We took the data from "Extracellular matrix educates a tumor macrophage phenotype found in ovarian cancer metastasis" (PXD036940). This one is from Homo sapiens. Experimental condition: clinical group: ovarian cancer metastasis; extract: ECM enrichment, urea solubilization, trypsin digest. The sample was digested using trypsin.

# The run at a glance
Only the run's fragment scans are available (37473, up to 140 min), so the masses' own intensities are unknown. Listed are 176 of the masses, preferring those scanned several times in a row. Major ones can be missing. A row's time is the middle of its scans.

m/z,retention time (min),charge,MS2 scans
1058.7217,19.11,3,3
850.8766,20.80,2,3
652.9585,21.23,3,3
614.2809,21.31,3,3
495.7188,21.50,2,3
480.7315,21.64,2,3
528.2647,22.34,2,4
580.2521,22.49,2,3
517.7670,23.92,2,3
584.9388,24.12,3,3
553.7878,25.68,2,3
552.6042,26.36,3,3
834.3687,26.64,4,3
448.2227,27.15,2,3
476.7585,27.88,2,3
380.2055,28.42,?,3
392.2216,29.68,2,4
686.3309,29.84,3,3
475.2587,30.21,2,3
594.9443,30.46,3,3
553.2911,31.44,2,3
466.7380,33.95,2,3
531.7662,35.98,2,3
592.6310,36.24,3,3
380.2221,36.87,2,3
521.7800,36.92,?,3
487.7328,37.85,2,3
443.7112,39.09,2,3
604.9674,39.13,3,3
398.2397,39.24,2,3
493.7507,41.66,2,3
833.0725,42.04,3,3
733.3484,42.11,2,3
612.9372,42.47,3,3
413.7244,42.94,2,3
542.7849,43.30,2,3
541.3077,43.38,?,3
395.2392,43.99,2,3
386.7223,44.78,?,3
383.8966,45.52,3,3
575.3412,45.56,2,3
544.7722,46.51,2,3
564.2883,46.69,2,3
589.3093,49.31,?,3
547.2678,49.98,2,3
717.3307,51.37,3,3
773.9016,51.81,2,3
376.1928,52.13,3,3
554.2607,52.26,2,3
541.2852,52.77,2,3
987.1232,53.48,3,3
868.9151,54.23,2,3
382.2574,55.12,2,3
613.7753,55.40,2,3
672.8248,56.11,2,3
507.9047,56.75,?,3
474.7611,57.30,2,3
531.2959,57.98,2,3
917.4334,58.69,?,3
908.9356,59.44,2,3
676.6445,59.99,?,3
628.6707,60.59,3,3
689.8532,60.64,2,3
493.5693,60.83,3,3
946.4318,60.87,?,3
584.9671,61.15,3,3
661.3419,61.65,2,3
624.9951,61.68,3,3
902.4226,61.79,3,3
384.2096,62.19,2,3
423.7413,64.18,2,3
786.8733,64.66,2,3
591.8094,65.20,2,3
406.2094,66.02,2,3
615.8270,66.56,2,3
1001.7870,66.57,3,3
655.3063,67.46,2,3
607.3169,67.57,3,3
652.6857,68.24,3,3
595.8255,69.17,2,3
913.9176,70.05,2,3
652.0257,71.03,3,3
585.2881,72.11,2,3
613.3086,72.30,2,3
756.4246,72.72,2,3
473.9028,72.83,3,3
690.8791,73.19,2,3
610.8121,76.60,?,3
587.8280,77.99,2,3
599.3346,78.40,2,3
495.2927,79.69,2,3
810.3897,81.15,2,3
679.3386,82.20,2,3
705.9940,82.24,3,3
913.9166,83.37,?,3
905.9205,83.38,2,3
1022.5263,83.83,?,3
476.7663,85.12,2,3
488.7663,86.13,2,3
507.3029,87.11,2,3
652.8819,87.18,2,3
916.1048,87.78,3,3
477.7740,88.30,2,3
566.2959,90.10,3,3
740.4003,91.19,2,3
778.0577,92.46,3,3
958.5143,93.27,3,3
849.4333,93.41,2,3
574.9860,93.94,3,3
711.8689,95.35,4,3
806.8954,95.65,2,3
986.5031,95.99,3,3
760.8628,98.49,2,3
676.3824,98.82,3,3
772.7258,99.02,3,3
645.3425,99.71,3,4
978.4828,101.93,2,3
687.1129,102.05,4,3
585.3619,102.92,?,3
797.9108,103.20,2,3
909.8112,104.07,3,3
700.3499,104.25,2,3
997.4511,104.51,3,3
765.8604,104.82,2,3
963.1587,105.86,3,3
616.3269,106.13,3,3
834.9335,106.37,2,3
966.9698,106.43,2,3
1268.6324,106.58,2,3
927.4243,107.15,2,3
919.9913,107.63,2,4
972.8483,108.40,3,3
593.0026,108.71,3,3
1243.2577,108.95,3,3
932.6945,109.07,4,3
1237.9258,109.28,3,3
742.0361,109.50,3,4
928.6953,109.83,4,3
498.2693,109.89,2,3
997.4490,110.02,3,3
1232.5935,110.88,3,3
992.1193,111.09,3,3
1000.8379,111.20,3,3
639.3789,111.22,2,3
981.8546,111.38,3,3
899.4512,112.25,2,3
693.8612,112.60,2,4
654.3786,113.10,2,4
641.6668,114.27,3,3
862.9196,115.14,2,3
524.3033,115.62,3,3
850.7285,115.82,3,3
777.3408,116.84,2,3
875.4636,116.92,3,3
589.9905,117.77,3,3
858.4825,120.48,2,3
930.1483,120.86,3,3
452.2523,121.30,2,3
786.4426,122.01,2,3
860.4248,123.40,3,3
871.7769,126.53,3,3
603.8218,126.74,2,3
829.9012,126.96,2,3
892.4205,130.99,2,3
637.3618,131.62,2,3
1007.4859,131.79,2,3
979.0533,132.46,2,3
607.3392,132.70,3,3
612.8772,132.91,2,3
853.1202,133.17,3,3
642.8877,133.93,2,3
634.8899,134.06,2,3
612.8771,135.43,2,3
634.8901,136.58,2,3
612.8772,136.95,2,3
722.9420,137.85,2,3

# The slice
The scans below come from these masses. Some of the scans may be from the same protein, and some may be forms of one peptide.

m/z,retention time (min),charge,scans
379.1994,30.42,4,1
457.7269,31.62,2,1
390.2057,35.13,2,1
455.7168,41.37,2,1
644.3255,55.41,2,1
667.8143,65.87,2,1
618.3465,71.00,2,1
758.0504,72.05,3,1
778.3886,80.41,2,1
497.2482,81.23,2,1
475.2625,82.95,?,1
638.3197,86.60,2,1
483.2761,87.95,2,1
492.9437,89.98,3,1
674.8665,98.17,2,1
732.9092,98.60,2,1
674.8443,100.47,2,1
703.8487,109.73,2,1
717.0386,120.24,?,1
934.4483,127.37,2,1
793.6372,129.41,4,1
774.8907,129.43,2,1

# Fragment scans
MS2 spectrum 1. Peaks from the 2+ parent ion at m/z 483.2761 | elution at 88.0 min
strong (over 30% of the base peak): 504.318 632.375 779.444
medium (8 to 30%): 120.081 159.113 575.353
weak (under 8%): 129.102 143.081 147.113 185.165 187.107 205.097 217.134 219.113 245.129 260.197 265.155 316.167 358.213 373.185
Fragment assignments: 147.11 is y1 +K | 260.20 is y2 +L | 504.32 is y4 +PF | 575.35 is y5 +A | 632.38 is y6 +G | 779.44 is y7 +F | 187.11 is b2 +SV | 129.10 is y1-H2O | 316.17 is b3-H2O | 373.19 is b4-H2O | 159.11 is a2 | 205.10 is int. FG | 217.13 is int. PF-CO | 245.13 is int. PF | 358.21 is int. PFL | 120.08 is imm. F
Best hit: SVFGAPFLK 99%

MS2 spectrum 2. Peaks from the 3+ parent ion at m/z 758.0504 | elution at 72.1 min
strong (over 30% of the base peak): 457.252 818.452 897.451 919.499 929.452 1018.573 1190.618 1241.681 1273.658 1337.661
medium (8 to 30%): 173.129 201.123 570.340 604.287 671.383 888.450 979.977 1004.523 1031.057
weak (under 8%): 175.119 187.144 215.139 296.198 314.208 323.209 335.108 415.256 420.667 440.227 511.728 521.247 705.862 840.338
Fragment assignments: 175.12 is y1 +R | 457.25 is y4 +PAN | 570.34 is y5 +I | 671.38 is y6 +T | 818.45 is y7 +F | 919.50 is y8 +T | 1018.57 is y9 +V | 1190.62 is y11 +GN[+0.9840] | 1337.66 is y12 +M[+15.9949] | 929.45 is y17 2+ | 979.98 is y18 2+ +T | 201.12 is b2 +TV | 314.21 is b3 +L | 415.26 is b4 +T | 440.23 is y4-NH3 | 1273.66 is y12-CH4SO | 897.45 is y17-CH4SO 2+ | 296.20 is b3-H2O | 173.13 is a2 | 187.14 is int. LT-CO | 215.14 is int. LT | 521.25 is int. PATNH
Best hit: TVLTPATNHM[+15.9949]GN[+0.9840]VTFTIPANR 70%; alternatively TVLTP[+15.9949]ATNHMGN[+0.9840]VTFTIPANR 25%
The site of the modification is ambiguous.

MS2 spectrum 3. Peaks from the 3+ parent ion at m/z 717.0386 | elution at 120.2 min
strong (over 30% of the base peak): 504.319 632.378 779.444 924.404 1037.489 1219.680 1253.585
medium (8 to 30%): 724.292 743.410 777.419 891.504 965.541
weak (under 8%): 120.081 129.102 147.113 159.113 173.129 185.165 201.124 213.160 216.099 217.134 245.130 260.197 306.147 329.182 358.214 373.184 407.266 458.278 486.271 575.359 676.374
Compared with scan 1, this peptide measures about 1183.56 Da heavier. Shared peaks include scan 1's y1, y2, y4, y5, y6 and y7.
Fragment assignments: 147.11 is y1 +K | 260.20 is y2 +L | 407.27 is y3 +F | 504.32 is y4 +P | 575.36 is y5 +A | 632.38 is y6 +G | 779.44 is y7 +F | 965.54 is y9 +SV | 201.12 is b2 +TV | 924.40 is b9 | 1037.49 is b10 +L | 129.10 is y1-H2O | 1253.59 is b12-H2O | 173.13 is a2 | 185.17 is int. VI-CO | 213.16 is int. VI | 217.13 is int. PF-CO | 245.13 is int. PF | 358.21 is int. PFL | 120.08 is imm. F
Best hit: TVIGDHGDELFSVFGAPFLK 99%

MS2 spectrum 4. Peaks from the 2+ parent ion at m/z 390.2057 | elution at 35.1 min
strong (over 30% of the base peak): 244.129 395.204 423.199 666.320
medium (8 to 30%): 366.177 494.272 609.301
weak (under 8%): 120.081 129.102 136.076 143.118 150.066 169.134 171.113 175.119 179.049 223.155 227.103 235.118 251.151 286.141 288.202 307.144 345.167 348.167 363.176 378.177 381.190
Fragment assignments: 244.13 is y2 +PQ | 381.19 is y3 +H | 494.27 is y4 +L | 609.30 is y5 +D | 666.32 is y6 +G | 171.11 is b2 +IG | 286.14 is b3 +D | 227.10 is y2-NH3 | 363.18 is y3-H2O | 143.12 is a2 | 223.16 is int. LH-CO | 235.12 is int. HP | 251.15 is int. LH | 366.18 is int. DLH | 423.20 is int. GDLH
Best hit: IGDLHPQ 99%

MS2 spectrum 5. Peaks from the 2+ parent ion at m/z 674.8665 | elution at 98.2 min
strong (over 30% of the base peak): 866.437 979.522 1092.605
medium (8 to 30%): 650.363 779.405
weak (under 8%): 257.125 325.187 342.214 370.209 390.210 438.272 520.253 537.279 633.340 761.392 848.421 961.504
Fragment assignments: 390.21 is y3 +TNR | 537.28 is y4 +F | 650.36 is y5 +L | 779.41 is y6 +E | 866.44 is y7 +S | 979.52 is y8 +L | 1092.61 is y9 +L | 257.13 is b3 +AGQ | 370.21 is b4 +L | 520.25 is y4-NH3 | 633.34 is y5-NH3 | 761.39 is y6-H2O | 848.42 is y7-H2O | 961.50 is y8-H2O | 342.21 is a4
Best hit: AGQLLSELFTNR 85%; alternatively AGQLISELFTNR 15%
Leucine and isoleucine cannot be told apart here.

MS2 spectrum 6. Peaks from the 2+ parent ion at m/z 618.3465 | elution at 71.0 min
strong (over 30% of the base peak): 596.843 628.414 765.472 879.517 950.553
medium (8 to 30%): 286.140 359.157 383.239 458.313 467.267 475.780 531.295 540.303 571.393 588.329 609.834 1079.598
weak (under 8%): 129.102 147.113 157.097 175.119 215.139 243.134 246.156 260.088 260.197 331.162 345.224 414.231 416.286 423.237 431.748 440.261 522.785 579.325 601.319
Fragment assignments: 175.12 is y1 +R | 246.16 is y2 +A | 345.22 is y3 +V | 458.31 is y4 +L | 571.39 is y5 +L | 628.41 is y6 +G | 765.47 is y7 +H | 383.24 is y7 2+ | 879.52 is y8 +N | 440.26 is y8 2+ | 950.55 is y9 +A | 475.78 is y9 2+ | 1079.60 is y10 +E | 540.30 is y10 2+ | 157.10 is b1 +[+43.0058]-L | 286.14 is b2 +E | 531.30 is b10 2+ | 431.75 is y8-NH3 2+ | 467.27 is y9-NH3 2+ | 129.10 is a1 | 609.83 is p-NH3 2+
Best hit: [+43.0058]-LEANHGLLVAR 90%

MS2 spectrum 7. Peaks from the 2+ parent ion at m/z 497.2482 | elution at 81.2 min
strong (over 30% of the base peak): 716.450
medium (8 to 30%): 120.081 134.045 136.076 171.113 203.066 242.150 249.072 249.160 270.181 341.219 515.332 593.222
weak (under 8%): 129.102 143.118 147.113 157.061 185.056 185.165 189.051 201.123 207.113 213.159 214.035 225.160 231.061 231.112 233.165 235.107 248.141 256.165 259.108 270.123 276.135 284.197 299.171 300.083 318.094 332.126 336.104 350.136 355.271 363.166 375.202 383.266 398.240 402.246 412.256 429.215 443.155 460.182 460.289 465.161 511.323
Fragment assignments: 134.05 is y1 +D | 249.07 is y2 +D | 336.10 is y3 +S | 171.11 is b2 +VA | 270.18 is b3 +V | 383.27 is b4 +I | 511.32 is b5 +Q | 231.06 is y2-H2O | 318.09 is y3-H2O | 465.16 is y4-H2O | 593.22 is y5-H2O | 143.12 is a2 | 355.27 is a4 | 284.20 is int. AVI | 332.13 is int. FSD-H2O | 341.22 is int. VIQ | 350.14 is int. FSD | 363.17 is int. QFS | 412.26 is int. AVIQ | 120.08 is imm. F
Best hit: VAVIQFSDD 99%

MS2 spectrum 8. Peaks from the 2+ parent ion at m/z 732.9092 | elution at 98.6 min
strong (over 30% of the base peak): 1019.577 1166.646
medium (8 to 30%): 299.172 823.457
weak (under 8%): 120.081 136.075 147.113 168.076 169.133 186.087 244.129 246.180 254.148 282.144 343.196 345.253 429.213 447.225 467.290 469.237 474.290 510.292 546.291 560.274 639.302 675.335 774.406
Fragment assignments: 147.11 is y1 +K | 246.18 is y2 +V | 345.25 is y3 +V | 474.29 is y4 +E | 823.46 is y7 +SYV | 1019.58 is y9 +PV | 510.29 is y9 2+ | 1166.65 is y10 +F | 186.09 is b2 +QG | 299.17 is b3 +I | 168.08 is b2-H2O | 282.14 is b3-NH3 | 429.21 is b4-NH3 | 447.23 is int. PVSY | 546.29 is int. PVSYV | 675.34 is int. PVSYVE | 120.08 is imm. F | 136.08 is imm. Y
Best hit: QGIFPVSYVEVVK 99%

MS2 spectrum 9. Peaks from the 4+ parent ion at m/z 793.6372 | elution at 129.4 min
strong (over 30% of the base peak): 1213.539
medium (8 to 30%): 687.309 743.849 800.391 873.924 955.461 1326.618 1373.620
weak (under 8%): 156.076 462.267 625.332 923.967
Fragment assignments: 156.08 is y1 +H | 955.46 is y9 | 1373.62 is y13 | 687.31 is y13 2+ | 743.85 is y14 2+ +I | 800.39 is y15 2+ +L | 873.92 is y16 2+ +F | 625.33 is b6 | 1213.54 is b12 | 1326.62 is b13 +I | 462.27 is int. PPPAV
Best hit: YPPPAVESDAADIVFLIDSSEGVRPDGFAH 90%

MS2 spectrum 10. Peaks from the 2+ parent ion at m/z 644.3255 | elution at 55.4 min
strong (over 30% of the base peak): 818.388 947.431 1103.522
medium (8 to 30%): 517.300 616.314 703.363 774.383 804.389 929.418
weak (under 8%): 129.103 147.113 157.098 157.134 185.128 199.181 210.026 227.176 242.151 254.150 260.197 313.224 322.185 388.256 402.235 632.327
Fragment assignments: 147.11 is y1 +K | 260.20 is y2 +L | 388.26 is y4 +GA | 517.30 is y5 +E | 632.33 is y6 +D | 703.36 is y7 +A | 818.39 is y8 +D | 947.43 is y9 +E | 1103.52 is y11 +GV | 185.13 is b2 +AI | 242.15 is b3 +G | 129.10 is y1-H2O | 313.22 is y3-H2O | 929.42 is y9-H2O | 157.13 is a2 | 157.10 is int. GV
Best hit: AIGVEDADEGALK 99%

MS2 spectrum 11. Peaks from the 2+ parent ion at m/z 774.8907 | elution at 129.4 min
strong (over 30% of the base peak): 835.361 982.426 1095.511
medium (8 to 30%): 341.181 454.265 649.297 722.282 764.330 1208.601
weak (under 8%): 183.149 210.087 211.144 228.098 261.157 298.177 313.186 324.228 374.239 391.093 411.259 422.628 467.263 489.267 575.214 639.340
Fragment assignments: 261.16 is y2 +NK | 374.24 is y3 +L | 489.27 is y4 +D | 649.30 is y5 +C[+57.0215] | 764.33 is y6 +D | 835.36 is y7 +A | 982.43 is y8 +F | 1095.51 is y9 +I | 1208.60 is y10 +I | 228.10 is b2 +[+43.0058]-SP | 341.18 is b3 +L | 454.27 is b4 +I | 210.09 is b2-H2O | 313.19 is a3 | 183.15 is int. PL-CO | 211.14 is int. PL | 324.23 is int. PLI | 391.09 is int. DC[+57.0215]D
Best hit: [+43.0058]-SPLIIFADC[+57.0215]DLNK 90%

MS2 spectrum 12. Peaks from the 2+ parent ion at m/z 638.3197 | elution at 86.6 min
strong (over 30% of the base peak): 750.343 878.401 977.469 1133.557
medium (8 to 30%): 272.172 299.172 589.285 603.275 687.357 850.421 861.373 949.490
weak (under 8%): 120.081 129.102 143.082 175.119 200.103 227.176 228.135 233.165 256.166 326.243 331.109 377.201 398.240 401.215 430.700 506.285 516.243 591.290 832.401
Fragment assignments: 175.12 is y1 +R | 272.17 is y2 +P | 401.22 is y3 +E | 516.24 is y4 +D | 603.28 is y5 +S | 750.34 is y6 +F | 878.40 is y7 +Q | 977.47 is y8 +V | 1133.56 is y10 +GV | 143.08 is b1 +[+43.0058]-V | 200.10 is b2 +G | 299.17 is b3 +V | 398.24 is b4 +V | 861.37 is y7-NH3 | 430.70 is y7-H2O 2+ | 228.14 is int. VQ | 256.17 is int. GVV | 120.08 is imm. F
Best hit: [+43.0058]-VGVVQFSDEPR 80%

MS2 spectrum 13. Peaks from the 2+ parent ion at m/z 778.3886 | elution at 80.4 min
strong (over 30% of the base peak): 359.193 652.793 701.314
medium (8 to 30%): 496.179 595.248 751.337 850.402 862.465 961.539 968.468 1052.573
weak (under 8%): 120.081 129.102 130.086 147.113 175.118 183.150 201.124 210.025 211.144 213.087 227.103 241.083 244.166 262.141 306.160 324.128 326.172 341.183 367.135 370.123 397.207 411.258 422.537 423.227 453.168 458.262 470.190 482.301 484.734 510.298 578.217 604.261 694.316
Fragment assignments: 147.11 is y1 +K | 262.14 is y2 +D | 359.19 is y3 +P | 458.26 is y4 +V | 862.47 is y8 | 961.54 is y9 +V | 367.14 is b3 +[+43.0058]-EGH | 496.18 is b4 +E | 595.25 is b5 +V | 694.32 is b6 +V | 751.34 is b7 +G | 850.40 is b8 +V | 129.10 is y1-H2O | 130.09 is y1-NH3 | 341.18 is y3-H2O | 423.23 is y8-NH3 2+ | 201.12 is int. TV | 213.09 is int. PD | 324.13 is int. GHE | 120.08 is imm. F
Best hit: [+43.0058]-EGHEVVGVFTVPDK 90%

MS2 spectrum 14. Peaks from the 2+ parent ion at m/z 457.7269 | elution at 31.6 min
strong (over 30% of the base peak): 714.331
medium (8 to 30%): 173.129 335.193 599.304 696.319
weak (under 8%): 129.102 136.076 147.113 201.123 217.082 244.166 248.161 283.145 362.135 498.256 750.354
Fragment assignments: 147.11 is y1 +K | 248.16 is y2 +T | 335.19 is y3 +S | 498.26 is y4 +Y | 599.30 is y5 +T | 714.33 is y6 +D | 201.12 is b2 +SL | 129.10 is y1-H2O | 696.32 is y6-H2O | 173.13 is a2 | 217.08 is int. DT | 136.08 is imm. Y
Best hit: SLDTYSTK 99%

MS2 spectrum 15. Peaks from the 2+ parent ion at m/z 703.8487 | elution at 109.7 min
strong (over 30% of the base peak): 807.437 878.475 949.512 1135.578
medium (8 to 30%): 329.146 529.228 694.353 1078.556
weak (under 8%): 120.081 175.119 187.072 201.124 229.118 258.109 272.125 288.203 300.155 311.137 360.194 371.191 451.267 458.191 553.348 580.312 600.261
Fragment assignments: 175.12 is y1 +R | 288.20 is y2 +L | 451.27 is y3 +Y | 580.31 is y4 +E | 694.35 is y5 +N | 807.44 is y6 +L | 878.48 is y7 +A | 949.51 is y8 +A | 1078.56 is y9 +E | 1135.58 is y10 +G | 272.13 is b2 +[+43.0058]-DL | 329.15 is b3 +G | 458.19 is b4 +E | 529.23 is b5 +A | 600.26 is b6 +A | 311.14 is b3-H2O | 187.07 is int. GE | 258.11 is int. GEA | 300.16 is int. LGE | 371.19 is int. LGEA
Best hit: [+43.0058]-DLGEAALNEYLR 80%

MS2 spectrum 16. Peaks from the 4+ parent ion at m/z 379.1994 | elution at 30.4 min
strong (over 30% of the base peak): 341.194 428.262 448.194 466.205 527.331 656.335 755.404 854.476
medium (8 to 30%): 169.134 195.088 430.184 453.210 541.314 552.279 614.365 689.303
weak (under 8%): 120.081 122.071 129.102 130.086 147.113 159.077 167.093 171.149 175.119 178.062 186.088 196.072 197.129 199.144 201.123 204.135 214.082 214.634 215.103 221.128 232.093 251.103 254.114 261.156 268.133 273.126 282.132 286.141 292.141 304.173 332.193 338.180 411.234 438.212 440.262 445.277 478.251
Fragment assignments: 147.11 is y1 +K | 204.14 is y2 +G | 341.19 is y3 +H | 440.26 is y4 +V | 541.31 is y5 +T | 656.34 is y6 +D | 755.40 is y7 +V | 854.48 is y8 +V | 195.09 is b2 +GH | 292.14 is b3 +P | 466.21 is b5 +SS | 282.13 is b6 2+ +P | 129.10 is y1-H2O | 130.09 is y1-NH3 | 448.19 is b5-H2O | 273.13 is b6-H2O 2+ | 167.09 is a2 | 438.21 is a5 | 169.13 is int. PV-CO | 171.15 is int. VV-CO | 197.13 is int. PV | 199.14 is int. VV | 201.12 is int. TV | 215.10 is int. VD | 338.18 is int. TVH | 453.21 is int. DTVH
Best hit: GHPSSPPVVDTVHGK 99%

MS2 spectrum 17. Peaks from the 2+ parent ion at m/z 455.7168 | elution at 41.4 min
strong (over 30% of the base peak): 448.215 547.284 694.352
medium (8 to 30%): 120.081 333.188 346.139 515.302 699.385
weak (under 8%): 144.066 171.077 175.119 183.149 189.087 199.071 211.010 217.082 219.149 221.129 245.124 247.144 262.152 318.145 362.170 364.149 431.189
Fragment assignments: 175.12 is y1 +R | 262.15 is y2 +S | 333.19 is y3 +A | 448.22 is y4 +N[+0.9840] | 547.28 is y5 +V | 694.35 is y6 +F | 217.08 is b2 +DT | 364.15 is b3 +F | 245.12 is y2-NH3 | 431.19 is y4-NH3 | 199.07 is b2-H2O | 346.14 is b3-H2O | 189.09 is a2 | 219.15 is int. FV-CO | 247.14 is int. FV | 362.17 is int. FVN[+0.9840] | 120.08 is imm. F
Best hit: DTFVN[+0.9840]ASR 99%

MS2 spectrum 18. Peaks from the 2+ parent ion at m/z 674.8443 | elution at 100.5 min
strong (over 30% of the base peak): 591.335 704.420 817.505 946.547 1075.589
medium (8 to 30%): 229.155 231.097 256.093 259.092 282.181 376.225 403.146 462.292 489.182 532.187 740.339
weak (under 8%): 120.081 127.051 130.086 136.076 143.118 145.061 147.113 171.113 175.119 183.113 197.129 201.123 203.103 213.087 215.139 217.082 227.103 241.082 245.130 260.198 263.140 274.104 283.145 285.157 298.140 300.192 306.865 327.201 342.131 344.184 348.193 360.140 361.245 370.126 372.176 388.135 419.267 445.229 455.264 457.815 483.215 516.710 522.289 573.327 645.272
Fragment assignments: 147.11 is y1 +K | 260.20 is y2 +L | 361.25 is y3 +T | 462.29 is y4 +T | 591.34 is y5 +E | 704.42 is y6 +L | 817.51 is y7 +L | 946.55 is y8 +E | 1075.59 is y9 +E | 145.06 is b1 +[+43.0058]-T | 274.10 is b2 +E | 403.15 is b3 +E | 532.19 is b4 +E | 645.27 is b5 +L | 130.09 is y1-NH3 | 573.33 is y5-H2O | 256.09 is b2-H2O | 197.13 is int. TL-H2O | 203.10 is int. TT | 213.09 is int. ET-H2O | 215.14 is int. TL | 231.10 is int. ET | 241.08 is int. EE-H2O | 259.09 is int. EE | 344.18 is int. LET | 370.13 is int. EEE-H2O | 372.18 is int. EEL | 388.14 is int. EEE | 445.23 is int. LETT
Best hit: [+43.0058]-TEEELLETTLK 90%

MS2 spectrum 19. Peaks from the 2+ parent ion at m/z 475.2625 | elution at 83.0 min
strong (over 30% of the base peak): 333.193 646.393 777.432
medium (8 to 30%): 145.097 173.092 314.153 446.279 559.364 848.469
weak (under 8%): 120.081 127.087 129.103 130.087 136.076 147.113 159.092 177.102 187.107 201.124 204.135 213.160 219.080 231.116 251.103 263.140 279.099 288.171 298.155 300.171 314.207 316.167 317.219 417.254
Fragment assignments: 147.11 is y1 +K | 333.19 is y2 +W | 446.28 is y3 +L | 559.36 is y4 +L | 646.39 is y5 +S | 777.43 is y6 +M | 848.47 is y7 +A | 173.09 is b2 +TA | 129.10 is y1-H2O | 130.09 is y1-NH3 | 316.17 is y2-NH3 | 145.10 is a2 | 201.12 is int. SL | 219.08 is int. MS | 300.17 is int. LW | 314.21 is int. SLL | 159.09 is imm. W
Best hit: TAMSLLWK 99%

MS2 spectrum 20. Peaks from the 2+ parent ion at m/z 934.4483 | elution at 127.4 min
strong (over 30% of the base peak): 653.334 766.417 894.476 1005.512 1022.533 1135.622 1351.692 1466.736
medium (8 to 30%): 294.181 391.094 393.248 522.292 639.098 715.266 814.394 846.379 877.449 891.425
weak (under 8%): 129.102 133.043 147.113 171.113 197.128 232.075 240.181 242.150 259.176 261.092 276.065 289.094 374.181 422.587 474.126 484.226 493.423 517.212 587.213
Fragment assignments: 147.11 is y1 +K | 294.18 is y2 +F | 393.25 is y3 +V | 522.29 is y4 +E | 653.33 is y5 +M | 766.42 is y6 +L | 894.48 is y7 +Q | 1022.53 is y8 +Q | 1135.62 is y9 +L | 1351.69 is y11 +DT | 171.11 is b2 +LG | 242.15 is b3 +A | 517.21 is b5 +C[+57.0215]N[+0.9840] | 129.10 is y1-H2O | 877.45 is y7-NH3 | 1005.51 is y8-NH3 | 715.27 is b7-H2O | 232.08 is int. AC[+57.0215] | 261.09 is int. ME | 276.07 is int. C[+57.0215]N[+0.9840] | 289.09 is int. GAC[+57.0215] | 391.09 is int. C[+57.0215]N[+0.9840]D | 133.04 is imm. C(cam)
Best hit: LGAC[+57.0215]N[+0.9840]DTLQQLMEVFK 99%

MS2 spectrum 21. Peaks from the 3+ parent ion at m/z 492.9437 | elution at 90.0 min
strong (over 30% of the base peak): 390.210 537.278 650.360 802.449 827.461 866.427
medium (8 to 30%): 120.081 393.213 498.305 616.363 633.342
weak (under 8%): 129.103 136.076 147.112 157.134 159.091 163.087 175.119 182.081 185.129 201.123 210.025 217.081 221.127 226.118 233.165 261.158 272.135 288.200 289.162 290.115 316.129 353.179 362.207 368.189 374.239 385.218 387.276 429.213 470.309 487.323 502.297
Relative to scan 5, this peptide measures about 128.09 Da heavier. Recurring here: that scan's y3, y4 and y5. Moved by the same mass: scan 5's b3 to 385.22 (b4 here), b4 to 498.31 (b5 here).
Fragment assignments: 175.12 is y1 +R | 289.16 is y2 +N | 390.21 is y3 +T | 537.28 is y4 +F | 650.36 is y5 +L | 385.22 is b4 | 498.31 is b5 +L | 827.46 is b8 +LSE | 272.14 is y2-NH3 | 120.08 is b3-H2O 2+ | 368.19 is b4-NH3 | 470.31 is a5 | 201.12 is int. LS | 217.08 is int. SE | 233.17 is int. LF-CO | 261.16 is int. LF | 362.21 is int. LFT
Best hit: KAGQLLSELFTNR 95%

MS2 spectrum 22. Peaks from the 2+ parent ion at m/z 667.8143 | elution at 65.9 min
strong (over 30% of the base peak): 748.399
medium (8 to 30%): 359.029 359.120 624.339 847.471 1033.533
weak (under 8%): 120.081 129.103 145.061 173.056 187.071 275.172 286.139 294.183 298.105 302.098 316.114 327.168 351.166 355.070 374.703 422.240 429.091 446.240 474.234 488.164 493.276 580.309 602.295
Fragment assignments: 275.17 is y2 +QK | 422.24 is y3 +F | 493.28 is y4 +A | 580.31 is y5 +S | 748.40 is y7 +PA | 374.70 is y7 2+ | 847.47 is y8 +V | 1033.53 is y10 +GE | 173.06 is b1 +[+43.0058]-E | 302.10 is b2 +E | 359.12 is b3 +G | 488.16 is b4 +E | 129.10 is y1-H2O | 145.06 is a1 | 187.07 is int. EG | 286.14 is int. GEV | 298.11 is int. EGE-H2O | 316.11 is int. EGE | 327.17 is int. PASA | 474.23 is int. PASAF | 602.30 is int. PASAFQ | 120.08 is imm. F
Best hit: [+43.0058]-EEGEVPASAFQK 90%

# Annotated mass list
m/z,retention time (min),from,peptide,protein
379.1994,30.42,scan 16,GHPSSPPVVDTVHGK,CES1
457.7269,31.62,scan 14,SLDTYSTK,COL6A3
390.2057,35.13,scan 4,IGDLHPQ,COL6A3
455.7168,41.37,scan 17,DTFVN[+0.9840]ASR,SERPING1
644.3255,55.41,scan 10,AIGVEDADEGALK,COL6A3
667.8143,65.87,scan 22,[+43.0058]-EEGEVPASAFQK,CAVIN3
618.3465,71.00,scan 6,[+43.0058]-LEANHGLLVAR,CAVIN3
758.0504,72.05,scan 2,TVLTPATNHM[+15.9949]GN[+0.9840]VTFTIPANR (site uncertain),C3
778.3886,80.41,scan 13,[+43.0058]-EGHEVVGVFTVPDK,ALDH1L1
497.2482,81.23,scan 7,VAVIQFSDD,COL6A3
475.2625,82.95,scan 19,TAMSLLWK,CES1
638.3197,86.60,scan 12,[+43.0058]-VGVVQFSDEPR (uncertain),"COL6A3, if the peptide is right"
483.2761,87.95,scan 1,SVFGAPFLK,CES1
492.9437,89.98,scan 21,KAGQLLSELFTNR,CES1 (or a close relative)
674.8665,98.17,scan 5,AGQLLSELFTNR,CES1 (or a close relative)
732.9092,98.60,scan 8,QGIFPVSYVEVVK,SORBS2
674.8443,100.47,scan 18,[+43.0058]-TEEELLETTLK,CES1
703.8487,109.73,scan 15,[+43.0058]-DLGEAALNEYLR (uncertain),"ALDH1L1, if the peptide is right"
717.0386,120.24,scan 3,TVIGDHGDELFSVFGAPFLK,CES1
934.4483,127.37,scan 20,LGAC[+57.0215]N[+0.9840]DTLQQLMEVFK,SERPINC1
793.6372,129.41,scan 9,YPPPAVESDAADIVFLIDSSEGVRPDGFAH,COL6A3
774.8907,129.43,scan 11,[+43.0058]-SPLIIFADC[+57.0215]DLNK,ALDH1L1

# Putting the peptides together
- Scans 1, 3, 5, 16, 18, 19 and 21: 7 peptides of Liver carboxylesterase 1 (CES1, P23141). These scans cover residues 18-32, 92-104, 290-300, 377-384 and 463-482 of its 567 residues. 2 of the peptides could also come from a close relative.
- Scans 4, 7, 9, 10 and 14: 5 peptides of Collagen alpha-3(VI) chain (COL6A3, P12111). These scans cover residues 174-186, 295-302, 1002-1008, 1271-1279 and 1425-1454 of its 3177 residues. Scan 12 may belong here too.
- Scans 6 and 22: 2 peptides of Caveolae-associated protein 3 (CAVIN3, Q969G5). These scans cover residues 109-119 and 129-140 of its 261 residues.
- Scans 11 and 13: 2 peptides of Cytosolic 10-formyltetrahydrofolate dehydrogenase (ALDH1L1, O75891). These scans cover residues 22-35 and 678-690 of its 902 residues. Scan 15 may belong here too.